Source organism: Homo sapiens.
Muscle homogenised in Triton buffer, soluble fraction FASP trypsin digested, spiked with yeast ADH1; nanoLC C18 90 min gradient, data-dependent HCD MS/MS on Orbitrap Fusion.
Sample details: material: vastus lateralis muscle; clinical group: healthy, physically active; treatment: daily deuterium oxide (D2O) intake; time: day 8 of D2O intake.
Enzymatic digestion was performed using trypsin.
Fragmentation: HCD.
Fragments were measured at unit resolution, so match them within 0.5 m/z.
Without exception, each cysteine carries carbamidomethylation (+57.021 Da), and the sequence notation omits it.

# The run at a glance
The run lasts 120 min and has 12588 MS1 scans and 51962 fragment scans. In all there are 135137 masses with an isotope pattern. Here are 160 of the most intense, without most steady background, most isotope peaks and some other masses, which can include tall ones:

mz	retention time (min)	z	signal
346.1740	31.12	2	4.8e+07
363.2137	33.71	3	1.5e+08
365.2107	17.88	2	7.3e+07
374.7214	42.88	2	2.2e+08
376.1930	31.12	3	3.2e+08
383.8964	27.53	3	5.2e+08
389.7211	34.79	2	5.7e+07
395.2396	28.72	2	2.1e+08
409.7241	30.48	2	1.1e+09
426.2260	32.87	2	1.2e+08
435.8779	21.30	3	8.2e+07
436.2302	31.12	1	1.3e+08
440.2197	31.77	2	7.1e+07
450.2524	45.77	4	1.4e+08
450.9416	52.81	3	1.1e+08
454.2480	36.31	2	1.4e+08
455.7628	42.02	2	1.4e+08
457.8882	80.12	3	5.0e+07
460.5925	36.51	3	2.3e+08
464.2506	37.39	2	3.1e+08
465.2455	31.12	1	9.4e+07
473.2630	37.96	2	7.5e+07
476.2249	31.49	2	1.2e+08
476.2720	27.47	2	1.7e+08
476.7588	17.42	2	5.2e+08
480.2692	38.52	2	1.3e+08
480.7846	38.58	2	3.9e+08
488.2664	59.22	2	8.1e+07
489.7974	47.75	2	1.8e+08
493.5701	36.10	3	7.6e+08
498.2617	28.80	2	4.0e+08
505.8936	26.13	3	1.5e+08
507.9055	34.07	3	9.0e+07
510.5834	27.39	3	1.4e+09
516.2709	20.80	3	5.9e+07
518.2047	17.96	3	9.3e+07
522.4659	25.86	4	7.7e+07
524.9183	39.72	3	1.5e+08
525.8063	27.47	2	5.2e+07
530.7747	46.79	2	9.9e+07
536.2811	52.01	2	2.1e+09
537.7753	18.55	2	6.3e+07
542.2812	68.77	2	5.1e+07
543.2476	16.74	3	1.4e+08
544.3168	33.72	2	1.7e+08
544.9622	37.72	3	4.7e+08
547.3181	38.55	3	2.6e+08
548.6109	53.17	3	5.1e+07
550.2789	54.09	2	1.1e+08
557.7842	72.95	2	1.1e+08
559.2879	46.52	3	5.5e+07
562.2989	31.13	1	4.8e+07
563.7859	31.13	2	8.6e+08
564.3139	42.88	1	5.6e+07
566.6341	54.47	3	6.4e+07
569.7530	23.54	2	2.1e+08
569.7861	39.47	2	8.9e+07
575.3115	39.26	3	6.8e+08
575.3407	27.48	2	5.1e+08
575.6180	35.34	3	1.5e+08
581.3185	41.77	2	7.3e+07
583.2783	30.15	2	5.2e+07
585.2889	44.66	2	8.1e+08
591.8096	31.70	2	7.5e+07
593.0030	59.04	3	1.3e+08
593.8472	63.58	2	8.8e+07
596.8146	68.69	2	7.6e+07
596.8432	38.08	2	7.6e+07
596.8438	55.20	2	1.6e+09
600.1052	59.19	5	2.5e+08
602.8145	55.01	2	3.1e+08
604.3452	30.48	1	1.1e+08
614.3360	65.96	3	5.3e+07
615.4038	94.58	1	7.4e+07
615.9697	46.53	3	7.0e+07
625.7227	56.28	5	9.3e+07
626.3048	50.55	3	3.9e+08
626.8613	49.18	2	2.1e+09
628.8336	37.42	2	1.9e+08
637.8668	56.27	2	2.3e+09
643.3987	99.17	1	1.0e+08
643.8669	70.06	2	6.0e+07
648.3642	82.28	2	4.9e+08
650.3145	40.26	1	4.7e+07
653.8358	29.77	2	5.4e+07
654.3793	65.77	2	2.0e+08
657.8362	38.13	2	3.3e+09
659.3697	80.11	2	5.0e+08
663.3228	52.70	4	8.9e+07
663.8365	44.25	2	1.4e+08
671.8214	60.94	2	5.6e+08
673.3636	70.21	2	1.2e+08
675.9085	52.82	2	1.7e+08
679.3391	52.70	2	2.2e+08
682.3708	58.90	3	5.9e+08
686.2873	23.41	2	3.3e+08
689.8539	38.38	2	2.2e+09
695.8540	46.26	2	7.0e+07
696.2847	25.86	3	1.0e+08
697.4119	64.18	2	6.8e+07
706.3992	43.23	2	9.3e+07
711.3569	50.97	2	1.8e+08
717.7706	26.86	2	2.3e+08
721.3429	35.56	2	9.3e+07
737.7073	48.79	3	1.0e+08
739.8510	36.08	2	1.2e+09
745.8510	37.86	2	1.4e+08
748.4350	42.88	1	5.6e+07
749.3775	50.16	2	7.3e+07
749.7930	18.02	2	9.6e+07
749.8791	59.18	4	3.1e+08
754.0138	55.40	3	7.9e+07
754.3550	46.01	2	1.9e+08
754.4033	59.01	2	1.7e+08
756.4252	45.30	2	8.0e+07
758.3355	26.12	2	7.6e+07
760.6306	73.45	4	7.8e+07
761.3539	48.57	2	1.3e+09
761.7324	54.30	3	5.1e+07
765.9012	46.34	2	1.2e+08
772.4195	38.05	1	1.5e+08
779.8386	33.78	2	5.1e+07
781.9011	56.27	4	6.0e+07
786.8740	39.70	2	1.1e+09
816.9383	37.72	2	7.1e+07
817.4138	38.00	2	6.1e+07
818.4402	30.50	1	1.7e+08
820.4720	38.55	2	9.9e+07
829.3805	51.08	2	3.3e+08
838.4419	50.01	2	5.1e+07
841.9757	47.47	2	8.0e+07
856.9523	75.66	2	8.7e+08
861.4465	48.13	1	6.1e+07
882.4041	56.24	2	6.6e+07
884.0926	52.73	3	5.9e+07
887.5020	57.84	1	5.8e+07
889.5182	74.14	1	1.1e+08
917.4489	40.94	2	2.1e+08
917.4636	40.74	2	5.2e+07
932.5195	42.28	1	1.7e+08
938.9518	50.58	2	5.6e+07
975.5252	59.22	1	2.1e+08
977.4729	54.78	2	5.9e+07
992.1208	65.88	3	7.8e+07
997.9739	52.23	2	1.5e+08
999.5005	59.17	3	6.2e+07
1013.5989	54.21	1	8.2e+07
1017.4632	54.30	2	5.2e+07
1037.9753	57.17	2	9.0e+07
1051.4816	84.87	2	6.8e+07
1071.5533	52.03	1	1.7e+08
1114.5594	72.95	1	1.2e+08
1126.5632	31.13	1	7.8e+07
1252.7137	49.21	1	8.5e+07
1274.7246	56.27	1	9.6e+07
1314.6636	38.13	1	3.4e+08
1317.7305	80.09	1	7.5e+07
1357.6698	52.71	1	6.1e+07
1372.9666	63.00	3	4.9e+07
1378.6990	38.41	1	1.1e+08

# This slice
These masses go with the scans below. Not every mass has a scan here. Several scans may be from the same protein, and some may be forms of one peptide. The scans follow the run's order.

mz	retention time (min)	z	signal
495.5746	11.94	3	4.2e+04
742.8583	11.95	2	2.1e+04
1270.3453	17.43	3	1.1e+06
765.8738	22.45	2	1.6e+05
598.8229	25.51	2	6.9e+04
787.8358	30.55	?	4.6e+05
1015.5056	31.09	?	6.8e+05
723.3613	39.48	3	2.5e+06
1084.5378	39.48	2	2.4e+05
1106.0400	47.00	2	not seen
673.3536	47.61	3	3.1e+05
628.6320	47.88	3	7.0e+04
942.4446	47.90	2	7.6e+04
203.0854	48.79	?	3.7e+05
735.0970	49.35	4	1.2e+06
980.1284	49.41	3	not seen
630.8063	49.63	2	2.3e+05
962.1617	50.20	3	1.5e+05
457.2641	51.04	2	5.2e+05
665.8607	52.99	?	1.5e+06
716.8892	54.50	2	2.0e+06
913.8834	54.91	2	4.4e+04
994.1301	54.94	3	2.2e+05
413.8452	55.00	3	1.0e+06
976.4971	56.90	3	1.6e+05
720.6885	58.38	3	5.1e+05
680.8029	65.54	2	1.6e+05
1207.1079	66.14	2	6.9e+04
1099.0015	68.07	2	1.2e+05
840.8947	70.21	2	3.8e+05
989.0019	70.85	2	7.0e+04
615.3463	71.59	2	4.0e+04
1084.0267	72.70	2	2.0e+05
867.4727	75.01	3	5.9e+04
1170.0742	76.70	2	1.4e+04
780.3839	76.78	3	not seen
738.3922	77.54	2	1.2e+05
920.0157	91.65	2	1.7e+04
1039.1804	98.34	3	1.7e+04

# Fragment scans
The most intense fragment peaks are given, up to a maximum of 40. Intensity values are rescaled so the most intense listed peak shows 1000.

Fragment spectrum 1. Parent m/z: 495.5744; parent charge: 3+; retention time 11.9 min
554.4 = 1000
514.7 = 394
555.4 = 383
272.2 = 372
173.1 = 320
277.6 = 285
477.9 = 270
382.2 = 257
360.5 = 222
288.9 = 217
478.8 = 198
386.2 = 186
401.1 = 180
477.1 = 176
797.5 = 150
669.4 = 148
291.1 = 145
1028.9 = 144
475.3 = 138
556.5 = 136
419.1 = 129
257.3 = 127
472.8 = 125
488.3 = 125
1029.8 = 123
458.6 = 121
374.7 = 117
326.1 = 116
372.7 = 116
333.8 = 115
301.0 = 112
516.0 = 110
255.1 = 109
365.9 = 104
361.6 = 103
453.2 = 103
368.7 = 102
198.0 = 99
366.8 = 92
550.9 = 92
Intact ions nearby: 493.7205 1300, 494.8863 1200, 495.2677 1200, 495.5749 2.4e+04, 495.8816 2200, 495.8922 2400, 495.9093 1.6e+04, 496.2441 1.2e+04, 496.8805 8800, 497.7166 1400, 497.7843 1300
Fragment assignments: 173.1 a2, 272.2 y2, 386.2 b4, 514.7 b11^2+ or y10^2+, 554.4 y5, 555.4 y5 iso1, 669.4 y6, 797.5 y7
Putative peptide: AEQGASGSQDPGKPR (prob. 99%)
From: Myosin light chain kinase 2, skeletal/cardiac muscle (MYLK2, Q9H1R3)

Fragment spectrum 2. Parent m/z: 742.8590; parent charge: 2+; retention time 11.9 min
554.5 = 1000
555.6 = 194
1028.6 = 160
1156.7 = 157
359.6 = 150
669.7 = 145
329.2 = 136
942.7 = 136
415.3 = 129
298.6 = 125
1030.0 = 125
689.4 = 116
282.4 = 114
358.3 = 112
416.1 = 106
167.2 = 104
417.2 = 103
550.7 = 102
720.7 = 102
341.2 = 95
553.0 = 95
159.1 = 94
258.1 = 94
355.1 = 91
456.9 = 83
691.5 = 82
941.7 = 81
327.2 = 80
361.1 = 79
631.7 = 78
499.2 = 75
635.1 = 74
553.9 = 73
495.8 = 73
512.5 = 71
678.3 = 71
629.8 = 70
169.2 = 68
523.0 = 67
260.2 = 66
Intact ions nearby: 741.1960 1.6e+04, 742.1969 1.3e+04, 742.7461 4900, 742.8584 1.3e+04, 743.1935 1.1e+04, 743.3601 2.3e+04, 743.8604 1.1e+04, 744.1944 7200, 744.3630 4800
Fragment assignments: 329.2 b3, 358.3 a4, 550.7 y11^2+, 554.5 y5, 555.6 y5 iso1, 669.7 y6, 941.7 y9, 1028.6 y10 or b11, 1156.7 y12
Putative peptide: AEQGASGSQDPGKPR (prob. 99%)
From: Myosin light chain kinase 2, skeletal/cardiac muscle (MYLK2, Q9H1R3)

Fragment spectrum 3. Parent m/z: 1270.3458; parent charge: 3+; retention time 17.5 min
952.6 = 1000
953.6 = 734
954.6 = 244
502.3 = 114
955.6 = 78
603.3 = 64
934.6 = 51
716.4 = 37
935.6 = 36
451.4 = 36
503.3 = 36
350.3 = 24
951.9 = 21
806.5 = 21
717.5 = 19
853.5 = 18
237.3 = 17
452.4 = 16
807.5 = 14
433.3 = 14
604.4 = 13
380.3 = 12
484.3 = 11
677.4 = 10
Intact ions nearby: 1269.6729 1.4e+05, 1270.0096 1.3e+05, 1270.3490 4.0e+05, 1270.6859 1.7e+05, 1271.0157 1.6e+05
Fragment assignments: 952.6 y18^2+
Putative peptide: KQSRELKPVGVMAPASGPASTDAVSALLEQTAVELEK isolated at M+1 (prob. 60%); else another sequence or form (prob. 40%)
From: Protein KIBRA (WWC1, Q8IX03), if the peptide is right

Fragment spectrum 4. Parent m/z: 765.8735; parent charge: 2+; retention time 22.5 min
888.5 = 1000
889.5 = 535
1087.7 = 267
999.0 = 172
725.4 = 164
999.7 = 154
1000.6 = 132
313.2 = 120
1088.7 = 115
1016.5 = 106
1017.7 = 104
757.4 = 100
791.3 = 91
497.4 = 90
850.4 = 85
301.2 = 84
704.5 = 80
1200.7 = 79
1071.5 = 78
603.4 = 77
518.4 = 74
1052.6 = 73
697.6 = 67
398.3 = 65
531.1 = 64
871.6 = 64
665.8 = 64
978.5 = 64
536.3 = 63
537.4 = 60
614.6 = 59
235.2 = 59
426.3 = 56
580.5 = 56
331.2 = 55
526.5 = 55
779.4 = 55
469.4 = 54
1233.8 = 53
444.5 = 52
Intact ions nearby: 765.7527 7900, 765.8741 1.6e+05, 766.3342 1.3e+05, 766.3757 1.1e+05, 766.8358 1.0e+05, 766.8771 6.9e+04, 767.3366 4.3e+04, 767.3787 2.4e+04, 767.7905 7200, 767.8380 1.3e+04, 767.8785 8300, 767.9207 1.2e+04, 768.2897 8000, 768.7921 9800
Fragment assignments: 301.2 y3, 313.2 b4-18, 331.2 b4, 426.3 b5-18, 497.4 b6-18, 603.4 y6, 704.5 y7, 791.3 y8, 871.6 y9-17, 888.5 y9, 889.5 y9 iso1, 1016.5 y10, 1087.7 y11, 1088.7 y11 iso1, 1200.7 y12
Putative peptide: GDGTLAQPSTSSQGPK (prob. 99%)
From: Myosin light chain kinase 2, skeletal/cardiac muscle (MYLK2, Q9H1R3)

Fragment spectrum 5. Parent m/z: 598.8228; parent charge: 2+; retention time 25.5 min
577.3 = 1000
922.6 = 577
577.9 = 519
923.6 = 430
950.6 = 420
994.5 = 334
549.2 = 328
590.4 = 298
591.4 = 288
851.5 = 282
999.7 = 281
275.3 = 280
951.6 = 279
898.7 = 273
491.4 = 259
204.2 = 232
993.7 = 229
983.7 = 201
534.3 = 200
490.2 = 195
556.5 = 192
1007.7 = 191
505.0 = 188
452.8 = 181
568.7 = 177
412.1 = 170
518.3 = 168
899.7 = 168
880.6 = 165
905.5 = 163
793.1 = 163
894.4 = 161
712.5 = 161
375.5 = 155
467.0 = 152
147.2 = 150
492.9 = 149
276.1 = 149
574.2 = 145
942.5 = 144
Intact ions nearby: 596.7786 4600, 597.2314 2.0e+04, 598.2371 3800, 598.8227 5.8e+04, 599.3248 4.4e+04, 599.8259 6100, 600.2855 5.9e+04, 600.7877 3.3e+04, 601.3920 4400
Fragment assignments: 147.2 y1, 204.2 y2, 275.3 y3, 549.2 y11^2+, 556.5 y6, 712.5 y7, 851.5 b8, 880.6 y9-18, 898.7 y9, 899.7 y9 iso1, 905.5 b9-17, 922.6 b9, 923.6 b9 iso1, 993.7 b10, 999.7 y10
Putative peptide: [Carbamyl]-GPTGERPLAAGK (prob. 85%); else another sequence or form (prob. 15%)
From: Myosin light chain kinase 2, skeletal/cardiac muscle (MYLK2, Q9H1R3)

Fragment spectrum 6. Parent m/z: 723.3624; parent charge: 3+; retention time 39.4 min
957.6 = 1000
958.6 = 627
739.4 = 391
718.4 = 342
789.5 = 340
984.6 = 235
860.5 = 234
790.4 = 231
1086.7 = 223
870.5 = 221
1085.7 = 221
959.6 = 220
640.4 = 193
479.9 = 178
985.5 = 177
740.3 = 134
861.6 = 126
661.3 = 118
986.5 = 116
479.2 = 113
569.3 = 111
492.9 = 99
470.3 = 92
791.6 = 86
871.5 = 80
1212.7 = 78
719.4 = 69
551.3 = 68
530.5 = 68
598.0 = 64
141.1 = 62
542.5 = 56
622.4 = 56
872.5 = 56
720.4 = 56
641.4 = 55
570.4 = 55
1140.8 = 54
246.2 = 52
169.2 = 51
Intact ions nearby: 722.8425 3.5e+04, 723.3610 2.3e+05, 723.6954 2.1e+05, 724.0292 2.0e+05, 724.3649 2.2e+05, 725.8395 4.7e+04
Fragment assignments: 470.3 b5, 479.2 y10^2+, 492.9 b10^2+, 530.5 y5, 542.5 b11^2+, 551.3 b6-18, 569.3 b6, 570.4 b6 iso1, 622.4 b7-18, 640.4 b7, 641.4 b7 iso1, 661.3 y6, 718.4 y7, 719.4 y7 iso1, 739.4 b8, 740.3 b8 iso1, 789.5 y8, 860.5 y9, 861.6 y9 iso1, 870.5 b9, 871.5 b9 iso1, 957.6 y10, 958.6 y10 iso1, 984.6 b10, 985.5 b10 iso1, 1085.7 y12, 1140.8 b12
Putative peptide: SGSHTVAVMNVGAPAAGMNAAVR (prob. 99%)
From: ATP-dependent 6-phosphofructokinase, muscle type (PFKM, P08237)

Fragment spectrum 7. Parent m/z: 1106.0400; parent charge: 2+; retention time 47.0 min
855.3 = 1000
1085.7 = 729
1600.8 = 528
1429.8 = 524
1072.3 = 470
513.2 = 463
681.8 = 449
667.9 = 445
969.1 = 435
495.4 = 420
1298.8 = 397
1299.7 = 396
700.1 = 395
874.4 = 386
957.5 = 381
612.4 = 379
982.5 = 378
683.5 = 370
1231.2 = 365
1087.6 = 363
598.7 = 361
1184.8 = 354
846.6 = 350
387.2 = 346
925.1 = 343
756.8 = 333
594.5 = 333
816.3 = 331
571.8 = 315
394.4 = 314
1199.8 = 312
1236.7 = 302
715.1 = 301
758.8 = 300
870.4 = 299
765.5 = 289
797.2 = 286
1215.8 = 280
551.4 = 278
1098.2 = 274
Fragment assignments: 513.2 b5, 594.5 b6-18, 612.4 b6, 683.5 b7, 957.5 y10, 969.1 y20^2+, 1085.7 y12, 1184.8 y13, 1236.7 b13-18, 1298.8 y14, 1299.7 y14 iso1, 1429.8 y15
Putative peptide: [Carbamyl]-SGSHTVAVMNVGAPAAGMNAAVR (prob. 40%); else another sequence or form (prob. 60%)
From: ATP-dependent 6-phosphofructokinase, muscle type (PFKM, P08237), if the peptide is right

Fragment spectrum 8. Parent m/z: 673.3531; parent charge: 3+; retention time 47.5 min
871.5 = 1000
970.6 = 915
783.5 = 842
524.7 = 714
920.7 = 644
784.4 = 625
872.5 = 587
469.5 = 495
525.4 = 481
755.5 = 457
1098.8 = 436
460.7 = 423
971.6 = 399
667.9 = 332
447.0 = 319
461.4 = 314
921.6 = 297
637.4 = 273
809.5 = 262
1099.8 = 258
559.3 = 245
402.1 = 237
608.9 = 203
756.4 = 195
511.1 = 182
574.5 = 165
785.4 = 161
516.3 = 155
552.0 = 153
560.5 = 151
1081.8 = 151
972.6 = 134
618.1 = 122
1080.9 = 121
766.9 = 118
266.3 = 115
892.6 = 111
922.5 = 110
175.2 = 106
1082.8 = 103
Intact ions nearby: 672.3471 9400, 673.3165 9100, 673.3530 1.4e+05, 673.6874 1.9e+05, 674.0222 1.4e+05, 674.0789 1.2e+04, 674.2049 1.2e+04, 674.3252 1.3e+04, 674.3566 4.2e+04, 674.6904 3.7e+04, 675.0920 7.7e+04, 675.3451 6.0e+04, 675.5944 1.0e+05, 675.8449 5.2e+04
Fragment assignments: none
Putative peptide: no peptide assigned

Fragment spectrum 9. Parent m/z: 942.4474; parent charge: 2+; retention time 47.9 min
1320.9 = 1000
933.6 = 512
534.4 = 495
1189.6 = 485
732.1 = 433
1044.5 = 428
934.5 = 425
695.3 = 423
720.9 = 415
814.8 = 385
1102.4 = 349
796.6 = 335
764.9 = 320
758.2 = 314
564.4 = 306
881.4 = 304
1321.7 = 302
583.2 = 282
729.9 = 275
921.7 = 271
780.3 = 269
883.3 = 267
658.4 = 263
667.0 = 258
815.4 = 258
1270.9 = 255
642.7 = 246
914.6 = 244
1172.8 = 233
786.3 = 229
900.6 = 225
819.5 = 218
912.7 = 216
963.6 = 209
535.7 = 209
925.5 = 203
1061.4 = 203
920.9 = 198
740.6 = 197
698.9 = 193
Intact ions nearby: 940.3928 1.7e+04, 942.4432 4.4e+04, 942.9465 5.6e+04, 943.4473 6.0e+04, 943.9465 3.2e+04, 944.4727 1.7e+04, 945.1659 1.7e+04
Fragment assignments: 534.4 y4, 564.4 b5, 695.3 b6, 758.2 y14^2+, 814.8 y15^2+, 819.5 y7, 1061.4 y10, 1189.6 y11, 1320.9 y12, 1321.7 y12 iso1
Putative peptide: [Carbamyl]-NVLGHMQQGGSPTPFDR (prob. 85%); else another sequence or form (prob. 15%)
From: ATP-dependent 6-phosphofructokinase, muscle type (PFKM, P08237)

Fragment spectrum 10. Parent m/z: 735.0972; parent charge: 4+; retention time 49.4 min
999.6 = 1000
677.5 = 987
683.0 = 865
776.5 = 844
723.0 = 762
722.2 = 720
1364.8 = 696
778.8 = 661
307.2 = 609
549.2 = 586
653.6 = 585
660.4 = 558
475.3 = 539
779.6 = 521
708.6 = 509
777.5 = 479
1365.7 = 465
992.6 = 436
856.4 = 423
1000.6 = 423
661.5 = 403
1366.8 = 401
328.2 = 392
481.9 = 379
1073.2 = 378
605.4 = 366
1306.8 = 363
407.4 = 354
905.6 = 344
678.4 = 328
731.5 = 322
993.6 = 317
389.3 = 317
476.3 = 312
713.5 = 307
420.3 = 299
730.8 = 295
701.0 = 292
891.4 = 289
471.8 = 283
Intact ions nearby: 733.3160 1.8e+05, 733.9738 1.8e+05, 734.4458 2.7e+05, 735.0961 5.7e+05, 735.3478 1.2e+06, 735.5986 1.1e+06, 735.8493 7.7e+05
Fragment assignments: 307.2 y2, 420.3 y3, 549.2 y4, 677.5 y5, 678.4 y5 iso1, 683.0 y12^2+, 776.5 y6, 777.5 y6 iso1, 856.4 b7, 905.6 y7, 992.6 y8, 993.6 y8 iso1, 1364.8 y12, 1365.7 y12 iso1
Putative peptide: QNYLAEHCPPLHIPGSMSEVQELCK (prob. 90%)
From: Troponin I, fast skeletal muscle (TNNI2, P48788)

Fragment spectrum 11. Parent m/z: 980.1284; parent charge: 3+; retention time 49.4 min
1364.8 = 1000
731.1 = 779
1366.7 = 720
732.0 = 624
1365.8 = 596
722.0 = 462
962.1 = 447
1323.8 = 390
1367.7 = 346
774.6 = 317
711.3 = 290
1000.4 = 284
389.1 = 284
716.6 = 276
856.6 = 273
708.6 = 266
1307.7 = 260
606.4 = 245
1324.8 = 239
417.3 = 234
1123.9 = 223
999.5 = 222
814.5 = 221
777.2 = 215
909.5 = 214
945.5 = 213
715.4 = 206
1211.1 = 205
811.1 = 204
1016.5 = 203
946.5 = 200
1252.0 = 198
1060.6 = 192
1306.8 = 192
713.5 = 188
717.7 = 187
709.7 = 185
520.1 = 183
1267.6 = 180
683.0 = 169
Fragment assignments: 389.1 y6^2+, 683.0 y12^2+, 731.1 b12^2+, 856.6 b7, 999.5 b8-17, 1016.5 b8, 1123.9 y9, 1267.6 y11, 1306.8 b11-17, 1323.8 b11, 1324.8 b11 iso1, 1364.8 y12, 1365.8 y12 iso1
Putative peptide: QNYLAEHCPPLHIPGSMSEVQELCK isolated at M+1 (prob. 80%); else another sequence or form (prob. 20%)
From: Troponin I, fast skeletal muscle (TNNI2, P48788), if the peptide is right

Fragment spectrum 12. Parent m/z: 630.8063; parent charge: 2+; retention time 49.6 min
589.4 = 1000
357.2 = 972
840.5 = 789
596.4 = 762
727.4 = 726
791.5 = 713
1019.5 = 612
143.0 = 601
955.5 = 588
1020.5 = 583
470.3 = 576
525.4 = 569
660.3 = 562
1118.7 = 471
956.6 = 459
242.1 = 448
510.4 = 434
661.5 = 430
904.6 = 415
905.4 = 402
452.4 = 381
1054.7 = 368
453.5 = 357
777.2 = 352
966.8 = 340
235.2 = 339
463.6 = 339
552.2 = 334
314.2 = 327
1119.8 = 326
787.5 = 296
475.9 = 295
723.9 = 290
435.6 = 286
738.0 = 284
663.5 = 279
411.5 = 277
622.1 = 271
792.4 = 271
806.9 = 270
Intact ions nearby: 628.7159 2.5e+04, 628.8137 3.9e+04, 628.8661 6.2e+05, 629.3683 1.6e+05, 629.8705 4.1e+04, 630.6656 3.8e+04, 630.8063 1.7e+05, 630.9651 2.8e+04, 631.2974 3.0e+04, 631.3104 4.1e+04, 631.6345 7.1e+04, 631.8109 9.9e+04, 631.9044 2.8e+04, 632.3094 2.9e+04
Fragment assignments: 143.0 b1, 242.1 b2, 357.2 b3, 452.4 y4, 470.3 b4, 510.4 y9^2+, 589.4 y5, 622.1 parent-18^2+, 660.3 y6, 791.5 y7, 792.4 y7 iso1, 904.6 y8, 1019.5 y9, 1118.7 y10, 1119.8 y10 iso1
Putative peptide: [Carbamyl]-VVDLMAHM[Oxidation]ASK (prob. 85%); else another sequence or form (prob. 15%)
From: Glyceraldehyde-3-phosphate dehydrogenase (GAPDH, P04406)

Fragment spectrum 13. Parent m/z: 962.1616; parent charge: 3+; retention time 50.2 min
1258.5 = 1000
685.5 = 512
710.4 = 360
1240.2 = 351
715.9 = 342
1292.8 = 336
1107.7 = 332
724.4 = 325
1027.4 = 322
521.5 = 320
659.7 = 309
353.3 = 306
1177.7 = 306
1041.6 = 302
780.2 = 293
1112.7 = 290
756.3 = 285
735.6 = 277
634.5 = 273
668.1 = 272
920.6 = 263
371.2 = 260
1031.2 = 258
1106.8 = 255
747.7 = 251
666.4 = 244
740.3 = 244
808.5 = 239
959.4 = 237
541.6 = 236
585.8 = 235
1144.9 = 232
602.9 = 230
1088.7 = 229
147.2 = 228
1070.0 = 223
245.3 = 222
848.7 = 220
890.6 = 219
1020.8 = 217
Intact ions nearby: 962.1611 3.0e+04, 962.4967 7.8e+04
Fragment assignments: 147.2 y1, 353.3 b3-18, 371.2 b3, 521.5 y4, 634.5 y5, 710.4 b6, 747.7 y6, 808.5 b7-17, 1070.0 b21^2+, 1106.8 y10, 1144.9 y22^2+, 1177.7 y11, 1292.8 y12
Putative peptide: KIEPELDGSAQVTSHDASTNGLINFIK (prob. 90%)
From: Glucose-6-phosphate isomerase (GPI, P06744)

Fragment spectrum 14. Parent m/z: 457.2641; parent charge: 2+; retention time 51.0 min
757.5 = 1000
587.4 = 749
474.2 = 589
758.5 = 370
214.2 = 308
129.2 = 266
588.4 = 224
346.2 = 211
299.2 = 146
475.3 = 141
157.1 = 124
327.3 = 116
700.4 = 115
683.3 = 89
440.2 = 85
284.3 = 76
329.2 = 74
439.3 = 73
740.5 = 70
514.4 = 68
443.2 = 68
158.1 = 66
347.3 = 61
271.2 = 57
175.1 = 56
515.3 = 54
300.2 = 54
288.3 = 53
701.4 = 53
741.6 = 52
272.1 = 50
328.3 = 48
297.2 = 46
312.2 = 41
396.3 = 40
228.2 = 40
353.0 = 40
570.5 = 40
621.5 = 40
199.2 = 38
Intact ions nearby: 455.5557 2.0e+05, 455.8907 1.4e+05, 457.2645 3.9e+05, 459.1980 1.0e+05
Fragment assignments: 129.2 a1, 157.1 b1, 175.1 y1, 214.2 b2, 271.2 y2-18, 299.2 a3, 327.3 b3, 329.2 y3-17, 346.2 y3, 440.2 b4, 474.2 y4, 475.3 y4 iso1, 587.4 y5, 588.4 y5 iso1, 683.3 y6-17, 700.4 y6, 701.4 y6 iso1, 740.5 y7-17, 757.5 y7, 758.5 y7 iso1
Putative peptide: [Carbamyl]-IGLIQGNR (prob. 85%); else another sequence or form (prob. 15%)
From: ATP-dependent 6-phosphofructokinase, muscle type (PFKM, P08237)

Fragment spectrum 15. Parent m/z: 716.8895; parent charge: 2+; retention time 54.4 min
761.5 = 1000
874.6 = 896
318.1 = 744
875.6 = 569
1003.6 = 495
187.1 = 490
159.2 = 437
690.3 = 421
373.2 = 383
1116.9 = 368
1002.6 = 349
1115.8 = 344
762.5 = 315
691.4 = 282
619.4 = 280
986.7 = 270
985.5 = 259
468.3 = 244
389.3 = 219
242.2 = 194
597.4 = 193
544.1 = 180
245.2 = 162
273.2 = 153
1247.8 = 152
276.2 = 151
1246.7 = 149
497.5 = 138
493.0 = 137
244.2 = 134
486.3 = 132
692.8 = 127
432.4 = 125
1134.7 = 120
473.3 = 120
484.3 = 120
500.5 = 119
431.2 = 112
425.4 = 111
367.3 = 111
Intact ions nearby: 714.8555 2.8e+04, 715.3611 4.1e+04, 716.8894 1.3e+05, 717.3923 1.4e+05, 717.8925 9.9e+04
Fragment assignments: 159.2 a2, 187.1 b2, 276.2 y2, 318.1 b3, 389.3 y3, 431.2 b4, 493.0 y9-18^2+, 619.4 y5, 690.3 y6, 761.5 y7, 762.5 y7 iso1, 874.6 y8, 875.6 y8 iso1, 985.5 y9-17, 1002.6 y9, 1115.8 y10, 1246.7 y11
Putative peptide: SVMLQIAATELEK (prob. 99%)
From: Troponin I, fast skeletal muscle (TNNI2, P48788)

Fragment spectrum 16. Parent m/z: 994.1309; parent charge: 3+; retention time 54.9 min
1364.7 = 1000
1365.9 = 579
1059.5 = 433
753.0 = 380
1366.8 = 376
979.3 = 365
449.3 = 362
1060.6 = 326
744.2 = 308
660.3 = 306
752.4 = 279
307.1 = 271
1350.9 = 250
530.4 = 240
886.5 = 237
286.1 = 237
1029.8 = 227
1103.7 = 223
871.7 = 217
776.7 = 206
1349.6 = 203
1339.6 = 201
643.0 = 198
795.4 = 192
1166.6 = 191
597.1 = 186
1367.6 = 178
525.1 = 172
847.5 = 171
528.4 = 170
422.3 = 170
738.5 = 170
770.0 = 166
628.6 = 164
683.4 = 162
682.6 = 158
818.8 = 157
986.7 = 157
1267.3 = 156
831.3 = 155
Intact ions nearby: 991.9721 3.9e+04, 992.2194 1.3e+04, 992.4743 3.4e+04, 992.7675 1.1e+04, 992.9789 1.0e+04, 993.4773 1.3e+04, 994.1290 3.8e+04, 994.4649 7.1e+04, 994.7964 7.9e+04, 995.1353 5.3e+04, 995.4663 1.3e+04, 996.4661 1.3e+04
Fragment assignments: 286.1 b2, 307.1 y2, 449.3 b3, 530.4 b8^2+, 752.4 b12^2+, 776.7 y6, 1029.8 b18-18^2+, 1059.5 b8, 1060.6 b8 iso1, 1349.6 b11-17, 1364.7 y12, 1365.9 y12 iso1
Putative peptide: [Carbamyl]-QNYLAEHCPPLHIPGSMSEVQELCK (prob. 40%); else another sequence or form (prob. 60%)
From: Troponin I, fast skeletal muscle (TNNI2, P48788), if the peptide is right

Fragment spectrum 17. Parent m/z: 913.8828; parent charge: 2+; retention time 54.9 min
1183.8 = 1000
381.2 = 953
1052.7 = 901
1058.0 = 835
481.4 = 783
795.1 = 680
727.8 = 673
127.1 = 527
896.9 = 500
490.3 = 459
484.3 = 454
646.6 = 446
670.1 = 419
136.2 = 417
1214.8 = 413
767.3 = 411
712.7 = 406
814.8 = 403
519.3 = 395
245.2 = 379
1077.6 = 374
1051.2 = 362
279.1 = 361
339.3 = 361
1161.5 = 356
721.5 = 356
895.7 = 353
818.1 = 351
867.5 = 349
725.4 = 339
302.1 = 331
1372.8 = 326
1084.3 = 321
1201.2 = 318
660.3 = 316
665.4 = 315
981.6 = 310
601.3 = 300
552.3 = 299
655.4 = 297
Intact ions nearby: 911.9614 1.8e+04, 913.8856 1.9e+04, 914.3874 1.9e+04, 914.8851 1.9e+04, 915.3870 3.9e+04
Fragment assignments: 136.2 immonium Y, 381.2 y3, 481.4 b4, 981.6 y9, 1052.7 y10, 1183.8 y11
Putative peptide: AMYDYMAADADEVSFK (prob. 90%)
From: Nebulin (NEB, P20929)

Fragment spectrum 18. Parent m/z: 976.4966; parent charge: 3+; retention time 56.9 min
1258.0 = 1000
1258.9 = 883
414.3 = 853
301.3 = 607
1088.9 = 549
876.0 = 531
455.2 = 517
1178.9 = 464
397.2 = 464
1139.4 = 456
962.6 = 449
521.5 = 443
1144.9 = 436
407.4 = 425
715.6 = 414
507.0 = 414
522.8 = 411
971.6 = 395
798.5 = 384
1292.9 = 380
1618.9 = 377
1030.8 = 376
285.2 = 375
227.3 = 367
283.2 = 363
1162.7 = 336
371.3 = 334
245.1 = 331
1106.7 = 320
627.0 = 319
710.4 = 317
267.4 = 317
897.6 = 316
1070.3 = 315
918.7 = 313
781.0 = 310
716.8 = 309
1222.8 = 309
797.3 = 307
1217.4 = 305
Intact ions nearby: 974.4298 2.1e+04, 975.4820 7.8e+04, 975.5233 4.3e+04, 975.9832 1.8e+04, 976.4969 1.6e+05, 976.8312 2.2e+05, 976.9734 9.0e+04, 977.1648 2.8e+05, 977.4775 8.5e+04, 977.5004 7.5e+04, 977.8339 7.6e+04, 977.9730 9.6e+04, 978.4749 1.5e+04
Fragment assignments: 285.2 b2, 407.4 y3, 414.3 b3, 507.0 b9^2+, 521.5 y4, 715.6 y13^2+, 876.0 b16^2+, 918.7 y8, 1030.8 y20^2+, 1106.7 y10, 1144.9 y22^2+, 1258.0 y24^2+, 1292.9 y12
Putative peptide: [Carbamyl]-KIEPELDGSAQVTSHDASTNGLINFIK (prob. 40%); else another sequence or form (prob. 60%)
From: Glucose-6-phosphate isomerase (GPI, P06744), if the peptide is right

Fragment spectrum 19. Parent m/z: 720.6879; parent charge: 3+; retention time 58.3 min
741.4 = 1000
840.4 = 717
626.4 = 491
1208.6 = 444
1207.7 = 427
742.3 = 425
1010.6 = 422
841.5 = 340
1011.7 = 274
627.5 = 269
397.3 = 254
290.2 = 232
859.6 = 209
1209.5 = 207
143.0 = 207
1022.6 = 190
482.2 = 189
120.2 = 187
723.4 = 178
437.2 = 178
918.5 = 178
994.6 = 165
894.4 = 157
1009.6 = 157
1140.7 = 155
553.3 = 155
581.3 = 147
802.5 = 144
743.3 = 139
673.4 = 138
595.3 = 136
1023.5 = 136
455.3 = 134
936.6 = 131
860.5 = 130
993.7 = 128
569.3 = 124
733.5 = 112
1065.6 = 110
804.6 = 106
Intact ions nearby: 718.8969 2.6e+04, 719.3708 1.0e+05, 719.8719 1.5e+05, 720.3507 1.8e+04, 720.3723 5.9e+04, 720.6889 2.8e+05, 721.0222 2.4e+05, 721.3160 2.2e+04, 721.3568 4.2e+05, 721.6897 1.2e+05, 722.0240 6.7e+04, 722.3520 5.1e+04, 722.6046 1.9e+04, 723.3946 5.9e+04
Fragment assignments: 120.2 immonium F, 143.0 b1, 290.2 b2, 397.3 y3, 437.2 b3, 569.3 y5, 595.3 b10-18^2+, 626.4 y6, 627.5 y6 iso1, 673.4 b5, 723.4 y7-18, 741.4 y7, 742.3 y7 iso1, 802.5 b6, 840.4 y8, 841.5 y8 iso1, 859.6 b7, 860.5 b7 iso1, 994.6 a8, 1009.6 y18^2+, 1010.6 y10, 1011.7 y10 iso1, 1022.6 b8, 1023.5 b8 iso1, 1207.7 b10
Putative peptide: [Carbamyl]-VFFVHEGYQGLVDGGDHIK (prob. 90%)
From: ATP-dependent 6-phosphofructokinase, muscle type (PFKM, P08237)

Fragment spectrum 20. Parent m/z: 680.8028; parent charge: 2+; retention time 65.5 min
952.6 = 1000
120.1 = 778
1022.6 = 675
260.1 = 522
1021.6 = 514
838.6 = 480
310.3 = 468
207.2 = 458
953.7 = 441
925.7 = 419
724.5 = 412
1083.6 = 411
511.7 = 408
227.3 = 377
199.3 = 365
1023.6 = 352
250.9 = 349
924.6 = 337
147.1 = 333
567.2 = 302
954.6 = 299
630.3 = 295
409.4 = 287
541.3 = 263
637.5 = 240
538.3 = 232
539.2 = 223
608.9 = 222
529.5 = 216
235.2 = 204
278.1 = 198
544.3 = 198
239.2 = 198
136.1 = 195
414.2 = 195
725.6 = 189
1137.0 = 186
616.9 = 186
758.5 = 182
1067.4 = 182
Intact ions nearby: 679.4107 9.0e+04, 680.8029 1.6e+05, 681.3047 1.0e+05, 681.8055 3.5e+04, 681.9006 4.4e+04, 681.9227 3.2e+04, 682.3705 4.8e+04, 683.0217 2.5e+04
Fragment assignments: 120.1 immonium F, 136.1 immonium Y, 147.1 y1, 278.1 b2, 310.3 y2, 409.4 y3 or b3, 538.3 y4, 637.5 b5, 724.5 y5, 725.6 y5 iso1, 838.6 y6, 952.6 y7, 953.7 y7 iso1, 1083.6 y8
Putative peptide: [Carbamyl]-SFMNNWEVYK (prob. 85%); else another sequence or form (prob. 15%)
From: ATP-dependent 6-phosphofructokinase, muscle type (PFKM, P08237)

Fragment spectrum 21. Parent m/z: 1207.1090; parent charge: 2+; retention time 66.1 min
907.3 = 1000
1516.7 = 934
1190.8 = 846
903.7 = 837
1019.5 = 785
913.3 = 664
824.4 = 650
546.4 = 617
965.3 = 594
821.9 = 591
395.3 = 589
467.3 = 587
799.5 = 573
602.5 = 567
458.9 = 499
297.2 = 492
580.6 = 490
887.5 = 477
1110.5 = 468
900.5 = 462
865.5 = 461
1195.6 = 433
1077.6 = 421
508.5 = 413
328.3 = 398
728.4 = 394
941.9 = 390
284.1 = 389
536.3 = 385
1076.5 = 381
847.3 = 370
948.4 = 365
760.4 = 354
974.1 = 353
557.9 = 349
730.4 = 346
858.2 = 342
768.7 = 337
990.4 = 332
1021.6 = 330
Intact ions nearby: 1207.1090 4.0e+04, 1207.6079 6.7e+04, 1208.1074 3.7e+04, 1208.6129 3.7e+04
Fragment assignments: 395.3 b4-17, 508.5 b5-17, 903.7 y8, 990.4 y9, 1077.6 y10, 1110.5 b10, 1190.8 y11
Putative peptide: QVLALCVNPDLLSSPNFPDDAK (prob. 60%); else another sequence or form (prob. 40%)
From: Alanine aminotransferase 1 (GPT, P24298), if the peptide is right

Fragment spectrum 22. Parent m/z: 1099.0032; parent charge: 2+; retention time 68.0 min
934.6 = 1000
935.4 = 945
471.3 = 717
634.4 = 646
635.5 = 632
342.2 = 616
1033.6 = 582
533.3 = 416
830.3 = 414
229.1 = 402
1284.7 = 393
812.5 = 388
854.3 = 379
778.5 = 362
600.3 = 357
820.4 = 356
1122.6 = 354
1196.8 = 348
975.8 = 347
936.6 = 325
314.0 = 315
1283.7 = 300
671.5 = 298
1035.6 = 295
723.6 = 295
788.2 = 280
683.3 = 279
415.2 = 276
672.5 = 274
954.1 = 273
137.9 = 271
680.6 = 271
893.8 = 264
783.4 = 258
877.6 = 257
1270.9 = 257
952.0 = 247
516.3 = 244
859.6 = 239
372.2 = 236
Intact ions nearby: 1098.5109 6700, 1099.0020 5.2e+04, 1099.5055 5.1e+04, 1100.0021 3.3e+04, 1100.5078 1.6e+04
Fragment assignments: 229.1 b2, 342.2 b3, 471.3 b4, 516.3 y6-17, 533.3 y6, 600.3 b5, 634.4 y7, 671.5 b6, 820.4 y8, 859.6 y9-18, 877.6 y9, 934.6 y10, 1033.6 y11, 1196.8 y12, 1283.7 y13
Putative peptide: [Carbamyl]-GQIEEAGWSYVGGWTGQGGSK (prob. 90%)
From: ATP-dependent 6-phosphofructokinase, muscle type (PFKM, P08237)

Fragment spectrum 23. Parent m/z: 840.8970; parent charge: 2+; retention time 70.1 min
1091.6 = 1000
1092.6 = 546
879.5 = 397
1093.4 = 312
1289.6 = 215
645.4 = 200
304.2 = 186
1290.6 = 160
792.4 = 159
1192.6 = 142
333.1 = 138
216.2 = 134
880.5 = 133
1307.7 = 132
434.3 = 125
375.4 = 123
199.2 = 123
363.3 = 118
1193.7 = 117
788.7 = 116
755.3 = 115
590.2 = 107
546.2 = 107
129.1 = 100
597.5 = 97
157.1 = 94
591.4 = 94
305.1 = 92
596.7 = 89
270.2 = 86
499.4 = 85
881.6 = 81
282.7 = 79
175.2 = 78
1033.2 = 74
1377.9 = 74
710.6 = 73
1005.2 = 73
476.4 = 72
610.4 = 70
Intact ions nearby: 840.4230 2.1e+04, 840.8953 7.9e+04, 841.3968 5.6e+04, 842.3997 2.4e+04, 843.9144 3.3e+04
Fragment assignments: 129.1 a1, 157.1 b1, 175.2 y1, 304.2 b2, 363.3 y3, 375.4 b3, 476.4 y4, 546.2 y10^2+, 596.7 y11^2+, 792.4 y7, 879.5 y8, 880.5 y8 iso1, 1091.6 y10, 1092.6 y10 iso1, 1192.6 y11, 1193.7 y11 iso1, 1289.6 y12-17, 1290.6 y12-17 iso1, 1377.9 y13
Putative peptide: [Carbamyl]-IFANTPDSGCVLGMR (prob. 85%); else another sequence or form (prob. 15%)
From: ATP-dependent 6-phosphofructokinase, muscle type (PFKM, P08237)

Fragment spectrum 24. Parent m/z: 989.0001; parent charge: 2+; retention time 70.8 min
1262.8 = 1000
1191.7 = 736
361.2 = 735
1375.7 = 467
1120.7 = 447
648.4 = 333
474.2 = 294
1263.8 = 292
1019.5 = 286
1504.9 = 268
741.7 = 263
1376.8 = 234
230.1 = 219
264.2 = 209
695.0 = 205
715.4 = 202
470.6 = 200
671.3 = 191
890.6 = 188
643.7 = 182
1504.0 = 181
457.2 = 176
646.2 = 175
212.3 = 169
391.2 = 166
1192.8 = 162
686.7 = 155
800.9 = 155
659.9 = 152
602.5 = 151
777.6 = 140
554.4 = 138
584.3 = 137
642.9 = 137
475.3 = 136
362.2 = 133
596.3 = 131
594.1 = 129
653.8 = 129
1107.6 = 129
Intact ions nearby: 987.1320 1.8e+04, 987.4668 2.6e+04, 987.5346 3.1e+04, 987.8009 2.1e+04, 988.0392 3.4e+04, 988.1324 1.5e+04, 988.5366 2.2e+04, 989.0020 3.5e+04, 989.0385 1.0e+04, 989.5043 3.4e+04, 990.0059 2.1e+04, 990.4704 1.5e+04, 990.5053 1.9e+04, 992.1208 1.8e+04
Fragment assignments: 230.1 b2, 361.2 b3, 362.2 b3 iso1, 391.2 y3, 474.2 b4, 584.3 b5-18, 596.3 y10^2+, 602.5 b5, 648.4 y5, 715.4 b6, 777.6 y6, 890.6 y7, 1019.5 y8, 1120.7 y9, 1191.7 y10, 1192.8 y10 iso1, 1262.8 y11, 1263.8 y11 iso1, 1375.7 y12, 1376.8 y12 iso1, 1504.0 y13
Putative peptide: [Carbamyl]-SVMLQIAATELEKEESR (prob. 85%); else another sequence or form (prob. 15%)
From: Troponin I, fast skeletal muscle (TNNI2, P48788)

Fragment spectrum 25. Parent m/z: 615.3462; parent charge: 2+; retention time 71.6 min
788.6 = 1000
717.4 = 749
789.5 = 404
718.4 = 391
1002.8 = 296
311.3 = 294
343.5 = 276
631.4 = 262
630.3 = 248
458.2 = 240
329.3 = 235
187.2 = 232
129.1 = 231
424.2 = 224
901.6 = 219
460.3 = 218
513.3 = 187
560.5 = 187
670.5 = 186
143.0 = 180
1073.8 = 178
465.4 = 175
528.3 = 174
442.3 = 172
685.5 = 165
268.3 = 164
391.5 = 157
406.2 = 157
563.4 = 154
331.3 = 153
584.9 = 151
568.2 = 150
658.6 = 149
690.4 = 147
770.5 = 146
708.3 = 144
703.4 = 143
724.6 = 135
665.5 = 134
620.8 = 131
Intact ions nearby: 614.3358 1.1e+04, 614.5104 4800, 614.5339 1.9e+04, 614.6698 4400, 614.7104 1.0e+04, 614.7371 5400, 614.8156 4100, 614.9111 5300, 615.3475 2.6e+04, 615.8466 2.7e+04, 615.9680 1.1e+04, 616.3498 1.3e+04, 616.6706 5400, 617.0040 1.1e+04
Fragment assignments: 129.1 a1, 311.3 b3-18, 329.3 b3, 331.3 y3, 424.2 b4-18, 442.3 b4, 460.3 y4, 513.3 b5, 630.3 y6, 717.4 y7, 718.4 y7 iso1, 770.5 b8, 788.6 y8, 789.5 y8 iso1, 901.6 y9, 1002.8 y10, 1073.8 y11
Putative peptide: [Carbamyl]-IATLASGLEVGR (prob. 85%); else another sequence or form (prob. 15%)
From: Sodium/potassium-transporting ATPase subunit alpha-2 (ATP1A2, P50993)

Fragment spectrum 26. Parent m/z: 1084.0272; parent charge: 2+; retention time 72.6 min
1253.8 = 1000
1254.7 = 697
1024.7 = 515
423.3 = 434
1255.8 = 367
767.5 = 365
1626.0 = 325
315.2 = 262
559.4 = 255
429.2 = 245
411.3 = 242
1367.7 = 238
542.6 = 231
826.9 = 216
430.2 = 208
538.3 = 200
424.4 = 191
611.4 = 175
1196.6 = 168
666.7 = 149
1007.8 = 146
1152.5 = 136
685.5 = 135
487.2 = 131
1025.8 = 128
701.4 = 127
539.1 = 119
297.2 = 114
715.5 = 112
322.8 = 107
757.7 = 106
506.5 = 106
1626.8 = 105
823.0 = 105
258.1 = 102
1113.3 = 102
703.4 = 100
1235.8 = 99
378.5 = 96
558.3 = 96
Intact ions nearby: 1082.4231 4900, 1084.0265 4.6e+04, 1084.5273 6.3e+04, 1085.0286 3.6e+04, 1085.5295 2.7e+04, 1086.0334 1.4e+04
Fragment assignments: 297.2 b3-18, 315.2 b3, 411.3 b4-18, 423.3 y3, 429.2 b4, 538.3 y4, 542.6 b5, 666.7 y6, 685.5 b6-17, 767.5 y7, 1007.8 y10-17, 1024.7 y10, 1025.8 y10 iso1, 1196.6 y12, 1235.8 y13-18, 1253.8 y13, 1254.7 y13 iso1, 1626.0 y16, 1626.8 y16 iso1
Putative peptide: [Carbamyl]-GITNLCVIGGDGSLTGADTFR (prob. 75%); else another sequence or form (prob. 25%)
From: ATP-dependent 6-phosphofructokinase, muscle type (PFKM, P08237), if the peptide is right

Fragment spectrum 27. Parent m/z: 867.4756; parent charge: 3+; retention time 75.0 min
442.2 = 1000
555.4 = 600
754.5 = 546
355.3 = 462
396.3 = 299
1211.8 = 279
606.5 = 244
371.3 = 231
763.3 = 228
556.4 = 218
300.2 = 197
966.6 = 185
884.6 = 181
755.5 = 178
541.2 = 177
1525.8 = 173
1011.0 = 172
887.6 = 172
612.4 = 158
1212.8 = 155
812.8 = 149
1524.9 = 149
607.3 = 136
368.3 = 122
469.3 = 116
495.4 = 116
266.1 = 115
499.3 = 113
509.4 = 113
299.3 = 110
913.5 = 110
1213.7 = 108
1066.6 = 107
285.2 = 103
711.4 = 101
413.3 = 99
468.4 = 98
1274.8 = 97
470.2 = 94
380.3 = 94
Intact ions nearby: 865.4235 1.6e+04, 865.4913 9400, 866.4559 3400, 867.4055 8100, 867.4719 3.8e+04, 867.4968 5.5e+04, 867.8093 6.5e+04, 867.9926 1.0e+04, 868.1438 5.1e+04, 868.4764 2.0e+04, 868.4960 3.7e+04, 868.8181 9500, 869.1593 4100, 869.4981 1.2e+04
Fragment assignments: 299.3 b3, 380.3 b4-18, 469.3 b5, 509.4 y14^3+, 606.5 y11^2+, 763.3 y14^2+, 812.8 y15^2+, 1066.6 y20^2+, 1211.8 y11, 1212.8 y11 iso1, 1274.8 b13, 1524.9 y14
Putative peptide: [Carbamyl]-APSVALPVAQVPTDPGHFSVLLDVK (prob. 35%); else another sequence or form (prob. 65%)
From: Heat shock protein beta-6 (HSPB6, O14558), if the peptide is right

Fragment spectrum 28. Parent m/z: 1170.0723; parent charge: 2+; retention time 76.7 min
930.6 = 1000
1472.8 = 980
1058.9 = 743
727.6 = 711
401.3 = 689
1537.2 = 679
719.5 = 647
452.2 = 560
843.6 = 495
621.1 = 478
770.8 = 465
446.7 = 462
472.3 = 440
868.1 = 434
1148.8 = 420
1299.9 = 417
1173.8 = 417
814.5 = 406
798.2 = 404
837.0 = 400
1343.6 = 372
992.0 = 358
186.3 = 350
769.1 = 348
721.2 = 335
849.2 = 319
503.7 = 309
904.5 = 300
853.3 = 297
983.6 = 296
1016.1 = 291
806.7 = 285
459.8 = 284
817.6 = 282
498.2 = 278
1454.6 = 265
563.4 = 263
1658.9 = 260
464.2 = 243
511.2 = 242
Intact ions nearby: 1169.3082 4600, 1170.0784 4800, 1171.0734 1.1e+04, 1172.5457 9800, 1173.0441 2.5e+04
Fragment assignments: 503.7 y5, 769.1 y15^2+, 817.6 y9, 853.3 y17-18^2+, 930.6 y10, 1058.9 y11, 1537.2 y15
Putative peptide: EATWESVSMM[Oxidation]LQLGGTVIGSAR (prob. 30%); else EATWESVSM[Oxidation]MLQLGGTVIGSAR (prob. 25%); else another sequence or form (prob. 45%)
Too few site-determining ions to place the modification firmly.
From: ATP-dependent 6-phosphofructokinase, muscle type (PFKM, P08237), if the peptide is right

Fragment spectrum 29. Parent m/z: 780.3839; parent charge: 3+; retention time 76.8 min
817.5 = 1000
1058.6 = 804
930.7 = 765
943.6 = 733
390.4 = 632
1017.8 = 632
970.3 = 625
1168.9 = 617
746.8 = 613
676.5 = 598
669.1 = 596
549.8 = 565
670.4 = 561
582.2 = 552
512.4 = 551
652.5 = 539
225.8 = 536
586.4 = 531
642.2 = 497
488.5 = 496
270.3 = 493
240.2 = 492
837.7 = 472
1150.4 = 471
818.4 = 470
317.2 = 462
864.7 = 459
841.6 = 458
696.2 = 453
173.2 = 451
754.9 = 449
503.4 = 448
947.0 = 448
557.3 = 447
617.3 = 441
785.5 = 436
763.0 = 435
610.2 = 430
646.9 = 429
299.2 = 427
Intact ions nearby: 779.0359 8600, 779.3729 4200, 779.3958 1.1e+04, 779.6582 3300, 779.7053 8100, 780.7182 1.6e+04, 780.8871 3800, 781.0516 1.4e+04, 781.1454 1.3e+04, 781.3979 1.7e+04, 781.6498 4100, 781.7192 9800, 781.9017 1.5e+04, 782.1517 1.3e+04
Fragment assignments: 173.2 a2, 390.4 y4, 488.5 b4, 503.4 y5, 586.4 y12^2+, 617.3 b5, 817.5 y9, 818.4 y9 iso1, 930.7 y10, 1058.6 y11
Putative peptide: EATWESVSMM[Oxidation]LQLGGTVIGSAR (prob. 45%); else EATWESVSM[Oxidation]MLQLGGTVIGSAR (prob. 45%)
Too few site-determining ions to place the modification firmly.
From: ATP-dependent 6-phosphofructokinase, muscle type (PFKM, P08237)

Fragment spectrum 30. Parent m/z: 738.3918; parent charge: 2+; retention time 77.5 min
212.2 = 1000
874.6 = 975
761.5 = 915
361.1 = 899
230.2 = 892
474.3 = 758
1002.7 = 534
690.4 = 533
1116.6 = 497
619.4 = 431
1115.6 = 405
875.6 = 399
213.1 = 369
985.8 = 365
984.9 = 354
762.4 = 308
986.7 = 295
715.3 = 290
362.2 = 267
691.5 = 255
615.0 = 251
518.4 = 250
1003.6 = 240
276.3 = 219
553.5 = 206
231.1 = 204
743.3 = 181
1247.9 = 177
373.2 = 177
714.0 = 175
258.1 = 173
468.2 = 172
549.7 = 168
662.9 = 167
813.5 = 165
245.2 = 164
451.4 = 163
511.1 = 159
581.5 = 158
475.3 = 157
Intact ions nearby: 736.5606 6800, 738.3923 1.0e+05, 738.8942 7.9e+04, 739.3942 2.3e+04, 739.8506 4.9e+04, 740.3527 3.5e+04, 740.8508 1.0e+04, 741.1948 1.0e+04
Relative to scan 15, this peptide measures about 43.00 Da heavier. Recurring here: scan 15's y2, y5, y6, y7, y8, y9 and y10. Moved by the same mass: scan 15's b2 to 230.2, b3 to 361.1, b4 to 474.3.
Fragment assignments: 212.2 b2-18, 230.2 b2, 276.3 y2, 361.1 b3, 362.2 b3 iso1, 474.3 b4, 475.3 b4 iso1, 518.4 y4, 615.0 y11-18^2+, 619.4 y5, 690.4 y6, 691.5 y6 iso1, 715.3 b6, 761.5 y7, 762.4 y7 iso1, 874.6 y8, 875.6 y8 iso1, 1002.7 y9, 1003.6 y9 iso1, 1115.6 y10
Putative peptide: [Carbamyl]-SVMLQIAATELEK (prob. 85%); else another sequence or form (prob. 15%)
From: Troponin I, fast skeletal muscle (TNNI2, P48788)

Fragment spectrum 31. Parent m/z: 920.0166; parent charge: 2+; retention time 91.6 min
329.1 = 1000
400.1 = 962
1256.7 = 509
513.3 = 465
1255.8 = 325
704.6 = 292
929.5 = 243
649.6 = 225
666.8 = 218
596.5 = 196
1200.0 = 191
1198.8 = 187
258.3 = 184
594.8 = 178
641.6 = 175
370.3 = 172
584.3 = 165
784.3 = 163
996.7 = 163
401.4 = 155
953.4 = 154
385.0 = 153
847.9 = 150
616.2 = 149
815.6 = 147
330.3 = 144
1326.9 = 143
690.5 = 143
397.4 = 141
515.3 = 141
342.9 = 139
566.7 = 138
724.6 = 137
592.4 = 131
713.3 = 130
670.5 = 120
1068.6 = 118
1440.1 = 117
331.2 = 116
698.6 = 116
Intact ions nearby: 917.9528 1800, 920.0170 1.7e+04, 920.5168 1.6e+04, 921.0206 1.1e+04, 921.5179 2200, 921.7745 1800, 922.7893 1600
Fragment assignments: 258.3 b2, 329.1 b3, 400.1 b4, 513.3 b5, 584.3 b6, 596.5 y6-18, 670.5 a8, 698.6 b8, 929.5 y9, 1068.6 a12, 1198.8 y12, 1255.8 y13, 1326.9 y14
Putative peptide: [Carbamyl]-DVAAIAGGLVDAEALVALK (prob. 90%)
From: NADH-ubiquinone oxidoreductase 75 kDa subunit, mitochondrial (NDUFS1, P28331)

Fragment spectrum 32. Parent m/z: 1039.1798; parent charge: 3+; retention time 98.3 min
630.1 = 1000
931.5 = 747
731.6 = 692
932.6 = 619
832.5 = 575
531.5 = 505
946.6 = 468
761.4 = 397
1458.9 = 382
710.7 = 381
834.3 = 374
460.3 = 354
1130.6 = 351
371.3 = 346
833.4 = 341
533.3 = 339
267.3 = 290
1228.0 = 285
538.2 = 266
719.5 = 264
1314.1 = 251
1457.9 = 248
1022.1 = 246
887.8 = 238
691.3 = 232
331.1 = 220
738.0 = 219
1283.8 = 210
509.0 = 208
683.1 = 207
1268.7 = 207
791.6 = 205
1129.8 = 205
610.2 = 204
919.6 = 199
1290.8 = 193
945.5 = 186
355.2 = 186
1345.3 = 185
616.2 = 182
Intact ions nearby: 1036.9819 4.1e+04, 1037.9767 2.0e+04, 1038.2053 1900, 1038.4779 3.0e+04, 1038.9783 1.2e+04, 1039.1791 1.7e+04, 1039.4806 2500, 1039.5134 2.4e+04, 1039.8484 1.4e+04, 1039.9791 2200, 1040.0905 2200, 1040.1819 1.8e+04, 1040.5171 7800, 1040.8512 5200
Fragment assignments: 331.1 b3, 460.3 b4, 531.5 b5, 731.6 y7, 761.4 b7, 832.5 b8, 833.4 b8 iso1, 931.5 y9, 945.5 b9, 1129.8 y11, 1228.0 b24-18^2+, 1457.9 y14
Putative peptide: [Carbamyl]-MGVEAVMALLEGTPDTPACVVSLSGNQAVR (prob. 40%); else another sequence or form (prob. 60%)
From: ATP-dependent 6-phosphofructokinase, muscle type (PFKM, P08237), if the peptide is right

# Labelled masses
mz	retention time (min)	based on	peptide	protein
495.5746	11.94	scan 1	AEQGASGSQDPGKPR	MYLK2
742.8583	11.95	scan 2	AEQGASGSQDPGKPR	MYLK2
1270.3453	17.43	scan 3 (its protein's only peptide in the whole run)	KQSRELKPVGVMAPASGPASTDAVSALLEQTAVELEK isolated at M+1 (uncertain)	WWC1, if the peptide is right (rests on one peptide)
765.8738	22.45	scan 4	GDGTLAQPSTSSQGPK	MYLK2
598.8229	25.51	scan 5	[Carbamyl]-GPTGERPLAAGK	MYLK2
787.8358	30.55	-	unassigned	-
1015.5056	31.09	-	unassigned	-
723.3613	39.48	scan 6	SGSHTVAVMNVGAPAAGMNAAVR	PFKM
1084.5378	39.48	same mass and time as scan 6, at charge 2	SGSHTVAVMNVGAPAAGMNAAVR	PFKM
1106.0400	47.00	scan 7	[Carbamyl]-SGSHTVAVMNVGAPAAGMNAAVR (only a guess)	PFKM, if the peptide is right
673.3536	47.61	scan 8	unassigned	-
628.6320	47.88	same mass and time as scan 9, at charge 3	[Carbamyl]-NVLGHMQQGGSPTPFDR	PFKM
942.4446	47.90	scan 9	[Carbamyl]-NVLGHMQQGGSPTPFDR	PFKM
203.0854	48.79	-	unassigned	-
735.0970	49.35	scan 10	QNYLAEHCPPLHIPGSMSEVQELCK	TNNI2
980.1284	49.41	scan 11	QNYLAEHCPPLHIPGSMSEVQELCK isolated at M+1 (uncertain)	TNNI2, if the peptide is right
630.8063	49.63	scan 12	[Carbamyl]-VVDLMAHM[Oxidation]ASK	GAPDH
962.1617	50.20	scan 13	KIEPELDGSAQVTSHDASTNGLINFIK	GPI
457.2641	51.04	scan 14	[Carbamyl]-IGLIQGNR	PFKM
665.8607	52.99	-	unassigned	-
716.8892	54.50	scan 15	SVMLQIAATELEK	TNNI2
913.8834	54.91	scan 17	AMYDYMAADADEVSFK	NEB
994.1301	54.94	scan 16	[Carbamyl]-QNYLAEHCPPLHIPGSMSEVQELCK (only a guess)	TNNI2, if the peptide is right
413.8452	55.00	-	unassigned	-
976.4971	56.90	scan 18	[Carbamyl]-KIEPELDGSAQVTSHDASTNGLINFIK (only a guess)	GPI, if the peptide is right
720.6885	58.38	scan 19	[Carbamyl]-VFFVHEGYQGLVDGGDHIK	PFKM
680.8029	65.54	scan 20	[Carbamyl]-SFMNNWEVYK	PFKM
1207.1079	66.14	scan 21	QVLALCVNPDLLSSPNFPDDAK (uncertain)	GPT, if the peptide is right
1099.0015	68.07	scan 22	[Carbamyl]-GQIEEAGWSYVGGWTGQGGSK	PFKM
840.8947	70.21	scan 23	[Carbamyl]-IFANTPDSGCVLGMR	PFKM
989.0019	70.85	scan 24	[Carbamyl]-SVMLQIAATELEKEESR	TNNI2
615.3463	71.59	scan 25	[Carbamyl]-IATLASGLEVGR	ATP1A2
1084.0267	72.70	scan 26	[Carbamyl]-GITNLCVIGGDGSLTGADTFR (uncertain)	PFKM, if the peptide is right
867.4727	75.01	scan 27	[Carbamyl]-APSVALPVAQVPTDPGHFSVLLDVK (only a guess)	HSPB6, if the peptide is right
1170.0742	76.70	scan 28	EATWESVSMM[Oxidation]LQLGGTVIGSAR (only a guess)	PFKM, if the peptide is right
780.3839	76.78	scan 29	EATWESVSMM[Oxidation]LQLGGTVIGSAR (site uncertain)	PFKM
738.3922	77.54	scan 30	[Carbamyl]-SVMLQIAATELEK	TNNI2
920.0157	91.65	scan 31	[Carbamyl]-DVAAIAGGLVDAEALVALK	NDUFS1
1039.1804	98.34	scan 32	[Carbamyl]-MGVEAVMALLEGTPDTPACVVSLSGNQAVR (only a guess)	PFKM, if the peptide is right

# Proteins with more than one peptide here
- Scans 1, 2, 4 and 5: 3 peptides of Myosin light chain kinase 2, skeletal/cardiac muscle (MYLK2, Q9H1R3). These scans cover residues 23-34, 62-77 and 113-127 of its 596 residues.
- Scans 6, 9, 14, 19, 20, 22, 23 and 29: 8 peptides of ATP-dependent 6-phosphofructokinase, muscle type (PFKM, P08237). These scans cover residues 48-88, 377-386, 398-420, 425-432, 446-466, 657-673 and 700-714 of its 780 residues. Scans 7, 26, 28 and 32 may belong here too.
- Scans 10, 15, 24 and 30: 3 peptides of Troponin I, fast skeletal muscle (TNNI2, P48788). These scans cover residues 20-36 and 42-66 of its 182 residues. Scans 11 and 16 may belong here too.